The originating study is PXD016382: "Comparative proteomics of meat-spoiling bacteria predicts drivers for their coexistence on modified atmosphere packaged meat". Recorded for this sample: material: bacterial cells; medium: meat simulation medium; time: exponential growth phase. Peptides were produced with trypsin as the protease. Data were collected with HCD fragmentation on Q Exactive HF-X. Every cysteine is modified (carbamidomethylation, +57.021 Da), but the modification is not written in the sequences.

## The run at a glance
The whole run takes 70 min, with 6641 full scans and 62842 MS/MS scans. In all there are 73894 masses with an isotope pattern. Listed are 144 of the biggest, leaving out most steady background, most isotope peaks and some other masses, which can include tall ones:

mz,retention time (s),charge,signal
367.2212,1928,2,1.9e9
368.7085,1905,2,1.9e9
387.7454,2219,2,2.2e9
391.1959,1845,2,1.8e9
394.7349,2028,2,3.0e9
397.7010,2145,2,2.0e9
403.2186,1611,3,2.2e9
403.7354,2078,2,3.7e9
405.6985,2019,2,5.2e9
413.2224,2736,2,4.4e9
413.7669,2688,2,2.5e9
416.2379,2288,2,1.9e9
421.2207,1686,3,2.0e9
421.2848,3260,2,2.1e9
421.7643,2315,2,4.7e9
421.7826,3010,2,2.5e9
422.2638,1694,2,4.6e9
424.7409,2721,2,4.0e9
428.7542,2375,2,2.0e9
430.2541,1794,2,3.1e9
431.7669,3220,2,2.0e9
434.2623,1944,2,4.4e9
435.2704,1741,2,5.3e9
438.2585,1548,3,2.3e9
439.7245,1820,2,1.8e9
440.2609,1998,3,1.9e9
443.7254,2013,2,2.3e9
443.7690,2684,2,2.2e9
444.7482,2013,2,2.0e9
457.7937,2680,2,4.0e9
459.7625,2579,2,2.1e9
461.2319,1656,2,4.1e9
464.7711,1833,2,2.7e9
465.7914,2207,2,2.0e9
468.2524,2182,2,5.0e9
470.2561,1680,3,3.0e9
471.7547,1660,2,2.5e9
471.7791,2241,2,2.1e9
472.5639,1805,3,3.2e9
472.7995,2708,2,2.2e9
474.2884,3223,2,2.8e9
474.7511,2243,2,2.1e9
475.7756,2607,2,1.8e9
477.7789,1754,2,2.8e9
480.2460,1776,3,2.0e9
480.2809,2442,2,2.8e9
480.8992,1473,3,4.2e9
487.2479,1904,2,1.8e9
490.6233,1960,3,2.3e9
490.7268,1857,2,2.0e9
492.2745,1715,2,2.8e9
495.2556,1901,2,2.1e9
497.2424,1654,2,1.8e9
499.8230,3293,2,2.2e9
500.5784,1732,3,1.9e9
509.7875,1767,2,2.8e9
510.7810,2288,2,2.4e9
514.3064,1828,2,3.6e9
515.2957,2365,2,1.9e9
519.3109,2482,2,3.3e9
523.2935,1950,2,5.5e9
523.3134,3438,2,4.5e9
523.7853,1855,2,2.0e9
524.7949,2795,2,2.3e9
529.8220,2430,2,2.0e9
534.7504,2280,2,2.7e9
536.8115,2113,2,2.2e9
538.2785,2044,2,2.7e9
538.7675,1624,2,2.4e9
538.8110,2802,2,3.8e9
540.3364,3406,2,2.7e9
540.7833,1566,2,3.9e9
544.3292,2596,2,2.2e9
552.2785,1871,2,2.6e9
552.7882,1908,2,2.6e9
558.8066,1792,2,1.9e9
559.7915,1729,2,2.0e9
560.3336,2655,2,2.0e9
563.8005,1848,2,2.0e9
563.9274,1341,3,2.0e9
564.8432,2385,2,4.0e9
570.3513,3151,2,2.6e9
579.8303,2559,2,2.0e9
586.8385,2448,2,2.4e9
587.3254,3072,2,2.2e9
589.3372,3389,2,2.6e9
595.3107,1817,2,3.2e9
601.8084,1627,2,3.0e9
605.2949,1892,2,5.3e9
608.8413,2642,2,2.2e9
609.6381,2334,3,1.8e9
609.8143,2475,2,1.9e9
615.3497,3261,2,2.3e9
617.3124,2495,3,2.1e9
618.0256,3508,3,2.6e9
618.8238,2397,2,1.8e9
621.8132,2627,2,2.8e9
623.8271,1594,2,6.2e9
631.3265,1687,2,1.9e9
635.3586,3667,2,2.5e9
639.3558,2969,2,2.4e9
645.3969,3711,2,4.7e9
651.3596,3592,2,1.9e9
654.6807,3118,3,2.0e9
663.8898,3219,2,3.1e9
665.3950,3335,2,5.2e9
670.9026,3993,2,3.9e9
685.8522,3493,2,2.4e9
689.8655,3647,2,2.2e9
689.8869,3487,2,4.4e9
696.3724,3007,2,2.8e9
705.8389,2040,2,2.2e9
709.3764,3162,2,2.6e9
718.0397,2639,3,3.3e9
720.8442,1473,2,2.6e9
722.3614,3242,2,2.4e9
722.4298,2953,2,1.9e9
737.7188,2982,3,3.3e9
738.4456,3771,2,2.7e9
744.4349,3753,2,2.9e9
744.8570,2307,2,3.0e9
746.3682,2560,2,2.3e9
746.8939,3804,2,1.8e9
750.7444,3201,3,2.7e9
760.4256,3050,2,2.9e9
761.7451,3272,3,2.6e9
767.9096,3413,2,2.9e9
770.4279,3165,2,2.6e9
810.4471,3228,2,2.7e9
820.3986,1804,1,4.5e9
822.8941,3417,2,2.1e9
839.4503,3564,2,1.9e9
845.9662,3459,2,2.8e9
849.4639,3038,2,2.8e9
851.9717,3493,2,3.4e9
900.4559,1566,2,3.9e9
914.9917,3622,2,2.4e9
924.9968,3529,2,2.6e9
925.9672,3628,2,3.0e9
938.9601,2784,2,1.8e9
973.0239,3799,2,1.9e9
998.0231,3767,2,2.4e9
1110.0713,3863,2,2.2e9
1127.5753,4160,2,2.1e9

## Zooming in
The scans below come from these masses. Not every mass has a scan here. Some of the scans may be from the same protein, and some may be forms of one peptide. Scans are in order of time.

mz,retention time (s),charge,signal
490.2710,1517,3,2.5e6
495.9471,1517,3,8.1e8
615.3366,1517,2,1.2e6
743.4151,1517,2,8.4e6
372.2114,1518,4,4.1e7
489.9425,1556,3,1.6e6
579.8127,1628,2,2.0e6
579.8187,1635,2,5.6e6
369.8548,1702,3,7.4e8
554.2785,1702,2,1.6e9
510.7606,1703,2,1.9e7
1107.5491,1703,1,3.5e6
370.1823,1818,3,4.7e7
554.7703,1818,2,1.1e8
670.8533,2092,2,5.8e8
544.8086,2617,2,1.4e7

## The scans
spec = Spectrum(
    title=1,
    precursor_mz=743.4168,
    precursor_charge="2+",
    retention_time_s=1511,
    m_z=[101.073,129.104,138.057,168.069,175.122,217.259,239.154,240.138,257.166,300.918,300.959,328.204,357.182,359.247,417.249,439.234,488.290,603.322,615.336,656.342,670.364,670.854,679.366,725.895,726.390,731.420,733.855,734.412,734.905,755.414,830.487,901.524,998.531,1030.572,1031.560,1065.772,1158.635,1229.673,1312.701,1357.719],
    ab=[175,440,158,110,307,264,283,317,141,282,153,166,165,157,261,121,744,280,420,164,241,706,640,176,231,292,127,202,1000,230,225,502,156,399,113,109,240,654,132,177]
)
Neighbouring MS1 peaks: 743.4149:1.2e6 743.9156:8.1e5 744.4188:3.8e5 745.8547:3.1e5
Proposed peptide: KQAQEAVKDEAIR (prob. 0.99)
Protein: Small ribosomal subunit protein uS2 (rpsB, A0AAW9K438)
Fragment matches:
| m/z | ion |
|---|---|
| 101.073 | imm. Q |
| 175.122 | y1 |
| 239.154 | b2-H2O |
| 240.138 | b2-NH3 |
| 257.166 | b2 |
| 328.204 | b3 |
| 359.247 | y3 |
| 439.234 | b4-NH3 |
| 488.290 | y4 |
| 603.322 | y5 |
| 615.336 | y11++ |
| 656.342 | b6 |
| 670.364 | y12-H2O++ |
| 670.854 | y12-NH3++ |
| 679.366 | y12++ |
| 731.420 | y6 |
| 734.412 | precursor-H2O++ |
| 734.905 | precursor-NH3++ |
| 755.414 | b7 |
| 830.487 | y7 |
| 901.524 | y8 |
| 998.531 | b9 |
| 1030.572 | y9 |
| 1158.635 | y10 |
| 1229.673 | y11 |
| 1357.719 | y12 |

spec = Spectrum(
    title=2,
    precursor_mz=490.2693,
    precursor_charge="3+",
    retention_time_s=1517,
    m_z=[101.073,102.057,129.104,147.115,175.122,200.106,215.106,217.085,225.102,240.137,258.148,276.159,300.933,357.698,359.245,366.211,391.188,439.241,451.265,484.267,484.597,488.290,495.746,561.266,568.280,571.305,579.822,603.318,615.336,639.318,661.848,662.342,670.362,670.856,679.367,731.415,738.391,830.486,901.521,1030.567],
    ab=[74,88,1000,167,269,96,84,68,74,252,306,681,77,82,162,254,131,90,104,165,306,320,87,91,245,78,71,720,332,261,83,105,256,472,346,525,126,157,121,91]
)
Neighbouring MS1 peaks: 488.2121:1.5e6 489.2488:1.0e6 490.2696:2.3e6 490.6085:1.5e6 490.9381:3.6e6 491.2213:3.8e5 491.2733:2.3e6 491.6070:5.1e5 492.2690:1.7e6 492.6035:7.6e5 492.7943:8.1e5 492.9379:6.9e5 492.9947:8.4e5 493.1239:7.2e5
Against scan 1, this peptide measures about 17.03 Da lighter. Recurring here: that scan's y3, y4, y5, y6, y7, y8, y9 and y11++. Shifted by that mass, divided by the ion's charge: scan 1's b2 to 240.137, b6 to 639.318, b7 to 738.391, y12++ to 670.856.
Proposed peptide: KQ[Ammonia-loss]AQEAVKDEAIR (prob. 0.65); or KQAQ[Ammonia-loss]EAVKDEAIR (prob. 0.10)
Too few site-determining ions to place the modification firmly.
Protein: Small ribosomal subunit protein uS2 (rpsB, A0AAW9K438), if the peptide is right
Fragment matches, taking the likeliest candidate:
| m/z | ion |
|---|---|
| 101.073 | imm. Q |
| 102.057 | imm. E |
| 175.122 | y1 |
| 200.106 | internal-AQ |
| 240.137 | b2 |
| 357.698 | y6-NH3++ |
| 359.245 | y3 |
| 366.211 | y6++ |
| 439.241 | b4 |
| 451.265 | y8++ |
| 484.267 | precursor-H2O+++ |
| 484.597 | precursor-NH3+++ |
| 488.290 | y4 |
| 568.280 | b5 |
| 571.305 | y10-NH3++ |
| 579.822 | y10++ |
| 603.318 | y5 |
| 615.336 | y11++ |
| 639.318 | b6 |
| 661.848 | y12-H2O++ |
| 662.342 | y12-NH3++ |
| 670.856 | y12++ |
| 731.415 | y6 |
| 738.391 | b7 |
| 830.486 | y7 |
| 901.521 | y8 |
| 1030.567 | y9 |

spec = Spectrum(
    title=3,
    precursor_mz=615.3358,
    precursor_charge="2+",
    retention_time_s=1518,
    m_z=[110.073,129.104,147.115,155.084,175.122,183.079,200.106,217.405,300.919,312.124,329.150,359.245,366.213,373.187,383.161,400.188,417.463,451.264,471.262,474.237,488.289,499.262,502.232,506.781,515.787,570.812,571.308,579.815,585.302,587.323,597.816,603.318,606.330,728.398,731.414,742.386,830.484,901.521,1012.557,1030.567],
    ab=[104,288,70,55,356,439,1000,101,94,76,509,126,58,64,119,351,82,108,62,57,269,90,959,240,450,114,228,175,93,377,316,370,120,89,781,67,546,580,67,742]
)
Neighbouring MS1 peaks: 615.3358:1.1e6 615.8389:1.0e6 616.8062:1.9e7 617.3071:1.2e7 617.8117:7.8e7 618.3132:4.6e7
Compared with scan 1, the neutral mass is about 256.16 Da lighter. The two peak together, so the shorter may have broken off the longer in the ion source. Recurring here: scan 1's y1, y3, y4, y5, y6, y7, y8 and y9. Moved by the same mass: that scan's b6 to 400.188 (b4 here), b7 to 499.262 (b5 here), b9 to 742.386 (b7 here).
Proposed peptide: AQEAVKDEAIR (prob. 0.99)
Protein: Small ribosomal subunit protein uS2 (rpsB, A0AAW9K438)
Fragment matches:
| m/z | ion |
|---|---|
| 175.122 | y1 |
| 183.079 | b2-NH3 |
| 200.106 | b2 |
| 312.124 | b3-NH3 |
| 329.150 | b3 |
| 359.245 | y3 |
| 366.213 | y6++ |
| 383.161 | b4-NH3 |
| 400.188 | b4 |
| 451.264 | y8++ |
| 471.262 | y4-NH3 |
| 488.289 | y4 |
| 499.262 | b5 |
| 506.781 | y9-H2O++ |
| 515.787 | y9++ |
| 570.812 | y10-H2O++ |
| 571.308 | y10-NH3++ |
| 579.815 | y10++ |
| 585.302 | y5-H2O |
| 603.318 | y5 |
| 606.330 | precursor-H2O++ |
| 731.414 | y6 |
| 742.386 | b7 |
| 830.484 | y7 |
| 901.521 | y8 |
| 1012.557 | y9-H2O |
| 1030.567 | y9 |

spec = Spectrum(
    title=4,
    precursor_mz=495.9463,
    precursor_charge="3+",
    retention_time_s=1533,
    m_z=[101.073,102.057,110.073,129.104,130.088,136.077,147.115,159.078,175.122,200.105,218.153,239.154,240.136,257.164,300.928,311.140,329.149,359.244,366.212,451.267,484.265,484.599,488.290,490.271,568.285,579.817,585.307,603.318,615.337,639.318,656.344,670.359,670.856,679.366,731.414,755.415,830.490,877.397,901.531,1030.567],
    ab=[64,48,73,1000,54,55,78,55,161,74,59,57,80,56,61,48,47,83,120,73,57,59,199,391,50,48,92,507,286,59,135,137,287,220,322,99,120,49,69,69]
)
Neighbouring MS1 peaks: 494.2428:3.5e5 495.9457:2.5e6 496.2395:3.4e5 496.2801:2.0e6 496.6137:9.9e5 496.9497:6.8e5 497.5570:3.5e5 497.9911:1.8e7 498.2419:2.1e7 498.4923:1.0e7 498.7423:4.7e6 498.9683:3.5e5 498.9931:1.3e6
Same neutral mass as scan 1, at another charge and at about the same time. Recurring here: that scan's y4, y5, y6, y7, y8, y9, y11++ and y12++.
Proposed peptide: KQAQEAVKDEAIR (prob. 0.99)
Protein: Small ribosomal subunit protein uS2 (rpsB, A0AAW9K438)
Fragment matches:
| m/z | ion |
|---|---|
| 101.073 | imm. Q |
| 102.057 | imm. E |
| 175.122 | y1 |
| 200.105 | internal-QA |
| 239.154 | b2-H2O |
| 240.136 | b2-NH3 |
| 257.164 | b2 |
| 311.140 | internal-AQE-H2O |
| 329.149 | internal-AQE |
| 359.244 | y3 |
| 366.212 | y6++ |
| 451.267 | y8++ |
| 488.290 | y4 |
| 490.271 | precursor-NH3+++ |
| 568.285 | b5-NH3 |
| 579.817 | y10++ |
| 585.307 | b5 |
| 603.318 | y5 |
| 615.337 | y11++ |
| 639.318 | b6-NH3 |
| 656.344 | b6 |
| 670.359 | y12-H2O++ |
| 670.856 | y12-NH3++ |
| 679.366 | y12++ |
| 731.414 | y6 |
| 755.415 | b7 |
| 830.490 | y7 |
| 901.531 | y8 |
| 1030.567 | y9 |

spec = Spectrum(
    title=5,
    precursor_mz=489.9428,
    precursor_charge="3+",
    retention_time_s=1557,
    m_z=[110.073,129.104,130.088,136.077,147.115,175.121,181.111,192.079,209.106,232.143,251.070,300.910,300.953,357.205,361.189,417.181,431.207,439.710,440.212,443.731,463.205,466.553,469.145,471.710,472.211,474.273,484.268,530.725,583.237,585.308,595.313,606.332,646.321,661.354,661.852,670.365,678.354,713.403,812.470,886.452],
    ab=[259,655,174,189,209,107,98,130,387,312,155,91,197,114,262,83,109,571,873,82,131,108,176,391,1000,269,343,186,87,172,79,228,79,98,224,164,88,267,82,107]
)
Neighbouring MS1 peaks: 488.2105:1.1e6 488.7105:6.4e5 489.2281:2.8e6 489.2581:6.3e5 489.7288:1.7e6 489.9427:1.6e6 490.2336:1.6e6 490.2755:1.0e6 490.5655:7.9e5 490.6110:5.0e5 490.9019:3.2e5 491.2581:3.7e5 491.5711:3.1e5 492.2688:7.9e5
Compared with scan 4, this peptide measures about 18.01 Da lighter. Recurring here: that scan's b5 and y1. Shifted by that mass, divided by the ion's charge: scan 4's y6 to 713.403, y6++ to 357.205, y7 to 812.470, y11++ to 606.332, y12++ to 670.365.
Proposed peptide: KQAQEAVKD[Dehydrated]EAIR (prob. 0.60); or KQAQEAVKDE[Dehydrated]AIR (prob. 0.30)
Too few site-determining ions to place the modification firmly.
Protein: Small ribosomal subunit protein uS2 (rpsB, A0AAW9K438)
Fragment matches, taking the likeliest candidate:
| m/z | ion |
|---|---|
| 175.121 | y1 |
| 357.205 | y6++ |
| 484.268 | precursor-NH3+++ |
| 585.308 | b5 |
| 606.332 | y11++ |
| 661.354 | y12-H2O++ |
| 661.852 | y12-NH3++ |
| 670.365 | y12++ |
| 713.403 | y6 |
| 812.470 | y7 |

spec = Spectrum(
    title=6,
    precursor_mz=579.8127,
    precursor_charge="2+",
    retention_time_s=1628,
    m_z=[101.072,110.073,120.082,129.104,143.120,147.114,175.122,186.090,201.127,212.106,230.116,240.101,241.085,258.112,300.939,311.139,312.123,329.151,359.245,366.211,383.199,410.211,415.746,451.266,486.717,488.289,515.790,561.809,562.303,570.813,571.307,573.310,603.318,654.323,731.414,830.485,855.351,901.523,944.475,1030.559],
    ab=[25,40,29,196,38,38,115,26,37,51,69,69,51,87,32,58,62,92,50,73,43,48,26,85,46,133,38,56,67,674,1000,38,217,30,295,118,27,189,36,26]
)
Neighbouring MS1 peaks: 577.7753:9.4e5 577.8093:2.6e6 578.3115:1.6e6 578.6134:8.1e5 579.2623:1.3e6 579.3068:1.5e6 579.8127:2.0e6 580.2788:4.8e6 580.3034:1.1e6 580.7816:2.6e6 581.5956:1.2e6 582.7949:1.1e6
Relative to scan 3, this peptide measures about 71.05 Da lighter. Shared peaks include that scan's y5, y6, y6++, y7, y8, y8++, y9 and y9++. Shifted by that mass: scan 3's b3 to 258.112 (b2 here), b4 to 329.151 (b3 here).
Proposed peptide: QEAVKDEAIR (prob. 0.90)
Protein: Small ribosomal subunit protein uS2 (rpsB, A0AAW9K438)
Fragment matches:
| m/z | ion |
|---|---|
| 101.072 | a1 |
| 175.122 | y1 |
| 230.116 | a2 |
| 240.101 | b2-H2O |
| 241.085 | b2-NH3 |
| 258.112 | b2 |
| 311.139 | b3-H2O |
| 312.123 | b3-NH3 |
| 329.151 | b3 |
| 359.245 | y3 |
| 366.211 | y6++ |
| 410.211 | b4-H2O |
| 415.746 | y7++ |
| 451.266 | y8++ |
| 488.289 | y4 |
| 515.790 | y9++ |
| 570.813 | precursor-H2O++ |
| 571.307 | precursor-NH3++ |
| 603.318 | y5 |
| 654.323 | b6-NH3 |
| 731.414 | y6 |
| 830.485 | y7 |
| 901.523 | y8 |
| 1030.559 | y9 |

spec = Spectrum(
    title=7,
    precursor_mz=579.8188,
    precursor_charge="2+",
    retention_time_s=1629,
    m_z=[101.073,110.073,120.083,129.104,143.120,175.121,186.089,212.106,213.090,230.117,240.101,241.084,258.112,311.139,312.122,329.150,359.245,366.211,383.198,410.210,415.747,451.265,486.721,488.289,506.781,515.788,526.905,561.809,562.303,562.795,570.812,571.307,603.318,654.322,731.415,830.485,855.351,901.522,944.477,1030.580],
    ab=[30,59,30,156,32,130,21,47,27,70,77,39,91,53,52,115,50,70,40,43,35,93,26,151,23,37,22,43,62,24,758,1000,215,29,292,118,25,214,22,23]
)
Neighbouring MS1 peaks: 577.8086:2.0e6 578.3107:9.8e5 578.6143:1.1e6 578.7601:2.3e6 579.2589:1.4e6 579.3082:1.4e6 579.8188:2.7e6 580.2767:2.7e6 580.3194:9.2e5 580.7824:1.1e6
Same precursor as scan 6 and at about the same time. Shared peaks include scan 6's y5, y6, y6++, y7, y7++, y8, y8++ and y9++.
Proposed peptide: QEAVKDEAIR (prob. 0.99)
Protein: Small ribosomal subunit protein uS2 (rpsB, A0AAW9K438)
Fragment matches:
| m/z | ion |
|---|---|
| 101.073 | a1 |
| 175.121 | y1 |
| 230.117 | a2 |
| 240.101 | b2-H2O |
| 241.084 | b2-NH3 |
| 258.112 | b2 |
| 311.139 | b3-H2O |
| 312.122 | b3-NH3 |
| 329.150 | b3 |
| 359.245 | y3 |
| 366.211 | y6++ |
| 410.210 | b4-H2O |
| 415.747 | y7++ |
| 451.265 | y8++ |
| 488.289 | y4 |
| 506.781 | y9-H2O++ |
| 515.788 | y9++ |
| 570.812 | precursor-H2O++ |
| 571.307 | precursor-NH3++ |
| 603.318 | y5 |
| 654.322 | b6-NH3 |
| 731.415 | y6 |
| 830.485 | y7 |
| 901.522 | y8 |

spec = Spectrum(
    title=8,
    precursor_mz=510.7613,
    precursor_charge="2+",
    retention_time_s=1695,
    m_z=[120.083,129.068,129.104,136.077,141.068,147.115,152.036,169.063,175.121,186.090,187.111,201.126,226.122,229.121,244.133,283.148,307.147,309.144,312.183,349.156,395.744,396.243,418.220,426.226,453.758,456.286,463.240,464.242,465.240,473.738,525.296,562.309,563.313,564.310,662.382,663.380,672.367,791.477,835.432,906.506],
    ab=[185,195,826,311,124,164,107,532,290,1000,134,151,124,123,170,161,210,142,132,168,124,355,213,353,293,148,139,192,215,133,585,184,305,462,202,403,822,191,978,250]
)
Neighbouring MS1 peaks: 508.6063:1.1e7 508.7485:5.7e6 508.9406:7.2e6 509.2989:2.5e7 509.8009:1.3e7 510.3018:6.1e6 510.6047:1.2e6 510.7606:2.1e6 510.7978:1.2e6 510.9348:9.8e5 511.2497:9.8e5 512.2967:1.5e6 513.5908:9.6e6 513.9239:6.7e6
Proposed peptide: GQYFVNHR (prob. 0.99)
Protein: Small ribosomal subunit protein uS2 (rpsB, A0AAW9K438)
Fragment matches:
| m/z | ion |
|---|---|
| 120.083 | imm. F |
| 136.077 | imm. Y |
| 169.063 | b2-NH3 |
| 175.121 | y1 |
| 186.090 | b2 |
| 312.183 | y2 |
| 349.156 | b3 |
| 418.220 | y6++ |
| 426.226 | y3 |
| 473.738 | y7-NH3++ |
| 525.296 | y4 |
| 672.367 | y5 |
| 835.432 | y6 |

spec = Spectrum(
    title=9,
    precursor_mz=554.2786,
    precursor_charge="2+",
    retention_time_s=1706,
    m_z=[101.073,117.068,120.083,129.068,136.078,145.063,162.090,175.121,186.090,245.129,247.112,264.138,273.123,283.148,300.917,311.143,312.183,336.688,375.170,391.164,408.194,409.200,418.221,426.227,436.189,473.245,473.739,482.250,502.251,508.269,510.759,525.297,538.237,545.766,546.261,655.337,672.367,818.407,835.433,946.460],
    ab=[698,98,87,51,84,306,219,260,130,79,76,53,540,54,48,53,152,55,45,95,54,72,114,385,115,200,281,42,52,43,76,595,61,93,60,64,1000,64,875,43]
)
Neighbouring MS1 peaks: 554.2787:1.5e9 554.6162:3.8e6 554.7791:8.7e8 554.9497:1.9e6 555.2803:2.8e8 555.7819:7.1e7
Against scan 8, the neutral mass is about 87.03 Da heavier. The two peak together, so the shorter may have broken off the longer in the ion source. Shared peaks include scan 8's y1, y2, y3, y4, y5, y6 and y6++. Shifted by that mass: that scan's b2 to 273.123 (b3 here), b3 to 436.189 (b4 here).
Proposed peptide: SGQYFVNHR (prob. 0.99)
Protein: Small ribosomal subunit protein uS2 (rpsB, A0AAW9K438)
Fragment matches:
| m/z | ion |
|---|---|
| 101.073 | imm. Q |
| 117.068 | a2 |
| 120.083 | imm. F |
| 136.078 | imm. Y |
| 145.063 | b2 |
| 175.121 | y1 |
| 186.090 | internal-GQ |
| 245.129 | a3 |
| 273.123 | b3 |
| 283.148 | internal-YF-CO |
| 311.143 | internal-YF |
| 312.183 | y2 |
| 336.688 | y5++ |
| 408.194 | a4 |
| 409.200 | y3-NH3 |
| 418.221 | y6++ |
| 426.227 | y3 |
| 436.189 | b4 |
| 473.739 | y7-NH3++ |
| 482.250 | y7++ |
| 502.251 | y8-NH3++ |
| 508.269 | y4-NH3 |
| 510.759 | y8++ |
| 525.297 | y4 |
| 545.766 | precursor-NH3++ |
| 655.337 | y5-NH3 |
| 672.367 | y5 |
| 818.407 | y6-NH3 |
| 835.433 | y6 |
| 946.460 | y7-NH3 |

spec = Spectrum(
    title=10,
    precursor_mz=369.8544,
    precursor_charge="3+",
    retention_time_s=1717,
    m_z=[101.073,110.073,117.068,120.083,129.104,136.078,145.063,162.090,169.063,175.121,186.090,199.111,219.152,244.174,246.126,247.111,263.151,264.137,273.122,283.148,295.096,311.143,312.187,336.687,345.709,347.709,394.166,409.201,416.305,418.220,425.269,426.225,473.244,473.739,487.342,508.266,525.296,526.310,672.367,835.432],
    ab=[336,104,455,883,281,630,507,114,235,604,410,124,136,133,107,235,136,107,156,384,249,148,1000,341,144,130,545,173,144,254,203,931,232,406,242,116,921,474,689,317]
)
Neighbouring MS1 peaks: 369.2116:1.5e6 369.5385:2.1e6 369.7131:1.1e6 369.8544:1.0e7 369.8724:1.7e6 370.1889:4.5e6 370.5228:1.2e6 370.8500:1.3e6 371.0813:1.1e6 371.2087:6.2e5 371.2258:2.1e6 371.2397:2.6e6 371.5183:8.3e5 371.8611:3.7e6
Same neutral mass as scan 9, in a different charge state and at about the same time. Shared peaks include scan 9's b3, y1, y3, y4, y5, y5++, y6 and y6++.
Proposed peptide: SGQYFVNHR (prob. 0.99)
Protein: Small ribosomal subunit protein uS2 (rpsB, A0AAW9K438)
Fragment matches:
| m/z | ion |
|---|---|
| 101.073 | imm. Q |
| 110.073 | imm. H |
| 117.068 | a2 |
| 120.083 | imm. F |
| 136.078 | imm. Y |
| 145.063 | b2 |
| 175.121 | y1 |
| 186.090 | internal-GQ |
| 263.151 | y4++ |
| 273.122 | b3 |
| 283.148 | internal-YF-CO |
| 311.143 | internal-YF |
| 336.687 | y5++ |
| 409.201 | y3-NH3 |
| 418.220 | y6++ |
| 426.225 | y3 |
| 473.739 | y7-NH3++ |
| 508.266 | y4-NH3 |
| 525.296 | y4 |
| 672.367 | y5 |
| 835.432 | y6 |

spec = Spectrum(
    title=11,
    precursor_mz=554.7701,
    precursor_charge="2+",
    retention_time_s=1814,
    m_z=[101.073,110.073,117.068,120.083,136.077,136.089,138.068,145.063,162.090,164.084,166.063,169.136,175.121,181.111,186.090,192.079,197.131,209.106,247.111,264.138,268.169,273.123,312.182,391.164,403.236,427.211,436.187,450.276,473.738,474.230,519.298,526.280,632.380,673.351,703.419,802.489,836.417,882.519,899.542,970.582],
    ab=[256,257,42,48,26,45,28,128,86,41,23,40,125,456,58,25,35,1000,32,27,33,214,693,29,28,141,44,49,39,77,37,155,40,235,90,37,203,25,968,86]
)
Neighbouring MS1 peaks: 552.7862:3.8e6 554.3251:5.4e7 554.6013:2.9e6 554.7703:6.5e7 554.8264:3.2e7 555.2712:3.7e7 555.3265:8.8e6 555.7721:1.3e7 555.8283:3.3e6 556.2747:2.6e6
Against scan 9, this peptide measures about 0.98 Da heavier. Recurring here: scan 9's b2, b3, b4, y1 and y2. Moved by the same mass: scan 9's y3 to 427.211, y4 to 526.280, y5 to 673.351, y6 to 836.417.
Proposed peptide: SGQYFVN[Deamidated]HR (prob. 0.99)
Protein: Small ribosomal subunit protein uS2 (rpsB, A0AAW9K438)
Fragment matches:
| m/z | ion |
|---|---|
| 101.073 | imm. Q |
| 110.073 | imm. H |
| 117.068 | a2 |
| 120.083 | imm. F |
| 136.077 | imm. Y |
| 145.063 | b2 |
| 175.121 | y1 |
| 273.123 | b3 |
| 312.182 | y2 |
| 427.211 | y3 |
| 436.187 | b4 |
| 474.230 | y7-NH3++ |
| 526.280 | y4 |
| 673.351 | y5 |
| 836.417 | y6 |

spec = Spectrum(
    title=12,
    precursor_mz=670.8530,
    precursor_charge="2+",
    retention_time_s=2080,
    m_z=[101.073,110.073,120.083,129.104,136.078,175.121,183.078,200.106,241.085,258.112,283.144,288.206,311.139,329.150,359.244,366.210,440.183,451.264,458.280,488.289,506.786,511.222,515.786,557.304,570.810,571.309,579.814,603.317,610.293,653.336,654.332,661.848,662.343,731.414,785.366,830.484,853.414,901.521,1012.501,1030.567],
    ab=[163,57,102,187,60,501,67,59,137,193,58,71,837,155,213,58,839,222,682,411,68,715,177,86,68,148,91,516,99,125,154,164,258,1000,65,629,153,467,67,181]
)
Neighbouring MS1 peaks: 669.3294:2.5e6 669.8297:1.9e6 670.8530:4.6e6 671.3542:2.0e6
Against scan 3, the neutral mass is about 111.03 Da heavier. Shared peaks include scan 3's y6, y6++, y7, y8, y8++, y9, y9++ and y10++. Shifted by that mass: scan 3's b2 to 311.139 (b3 here), b3 to 440.183 (b4 here), b4 to 511.222 (b5 here), b5 to 610.293 (b6 here), b7 to 853.414 (b8 here).
Proposed peptide: [Gln->pyro-Glu]-QAQEAVKDEAIR (prob. 0.99)
Protein: Small ribosomal subunit protein uS2 (rpsB, A0AAW9K438)
Fragment matches:
| m/z | ion |
|---|---|
| 101.073 | imm. Q |
| 175.121 | y1 |
| 183.078 | b2 |
| 200.106 | internal-AQ |
| 258.112 | internal-QE |
| 283.144 | a3 |
| 288.206 | y2 |
| 311.139 | b3 |
| 329.150 | internal-AQE |
| 359.244 | y3 |
| 366.210 | y6++ |
| 440.183 | b4 |
| 451.264 | y8++ |
| 488.289 | y4 |
| 506.786 | y9-H2O++ |
| 511.222 | b5 |
| 515.786 | y9++ |
| 570.810 | y10-H2O++ |
| 571.309 | y10-NH3++ |
| 579.814 | y10++ |
| 603.317 | y5 |
| 610.293 | b6 |
| 661.848 | precursor-H2O++ |
| 662.343 | precursor-NH3++ |
| 731.414 | y6 |
| 830.484 | y7 |
| 853.414 | b8 |
| 901.521 | y8 |
| 1030.567 | y9 |

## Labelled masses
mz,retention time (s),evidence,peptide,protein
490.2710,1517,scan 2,KQ[Ammonia-loss]AQEAVKDEAIR (uncertain),"rpsB, if the peptide is right"
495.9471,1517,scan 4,KQAQEAVKDEAIR,rpsB
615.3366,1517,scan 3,AQEAVKDEAIR,rpsB
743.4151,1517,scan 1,KQAQEAVKDEAIR,rpsB
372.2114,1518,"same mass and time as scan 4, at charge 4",KQAQEAVKDEAIR,rpsB
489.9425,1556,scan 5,KQAQEAVKD[Dehydrated]EAIR (site uncertain),rpsB
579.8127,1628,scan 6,QEAVKDEAIR,rpsB
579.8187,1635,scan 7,QEAVKDEAIR,rpsB
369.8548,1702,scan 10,SGQYFVNHR,rpsB
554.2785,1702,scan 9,SGQYFVNHR,rpsB
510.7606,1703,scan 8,GQYFVNHR,rpsB
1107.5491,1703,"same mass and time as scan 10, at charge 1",SGQYFVNHR,rpsB
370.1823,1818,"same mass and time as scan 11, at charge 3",SGQYFVN[Deamidated]HR,rpsB
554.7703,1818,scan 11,SGQYFVN[Deamidated]HR,rpsB
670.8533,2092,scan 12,[Gln->pyro-Glu]-QAQEAVKDEAIR,rpsB
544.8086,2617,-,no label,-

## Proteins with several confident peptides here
- Scans 1, 3, 4, 5, 6, 7, 8, 9, 10, 11 and 12: 6 peptides of Small ribosomal subunit protein uS2 (rpsB, A0AAW9K438). These scans cover residues 74-95 of its 264 residues. Scan 2 may belong here too.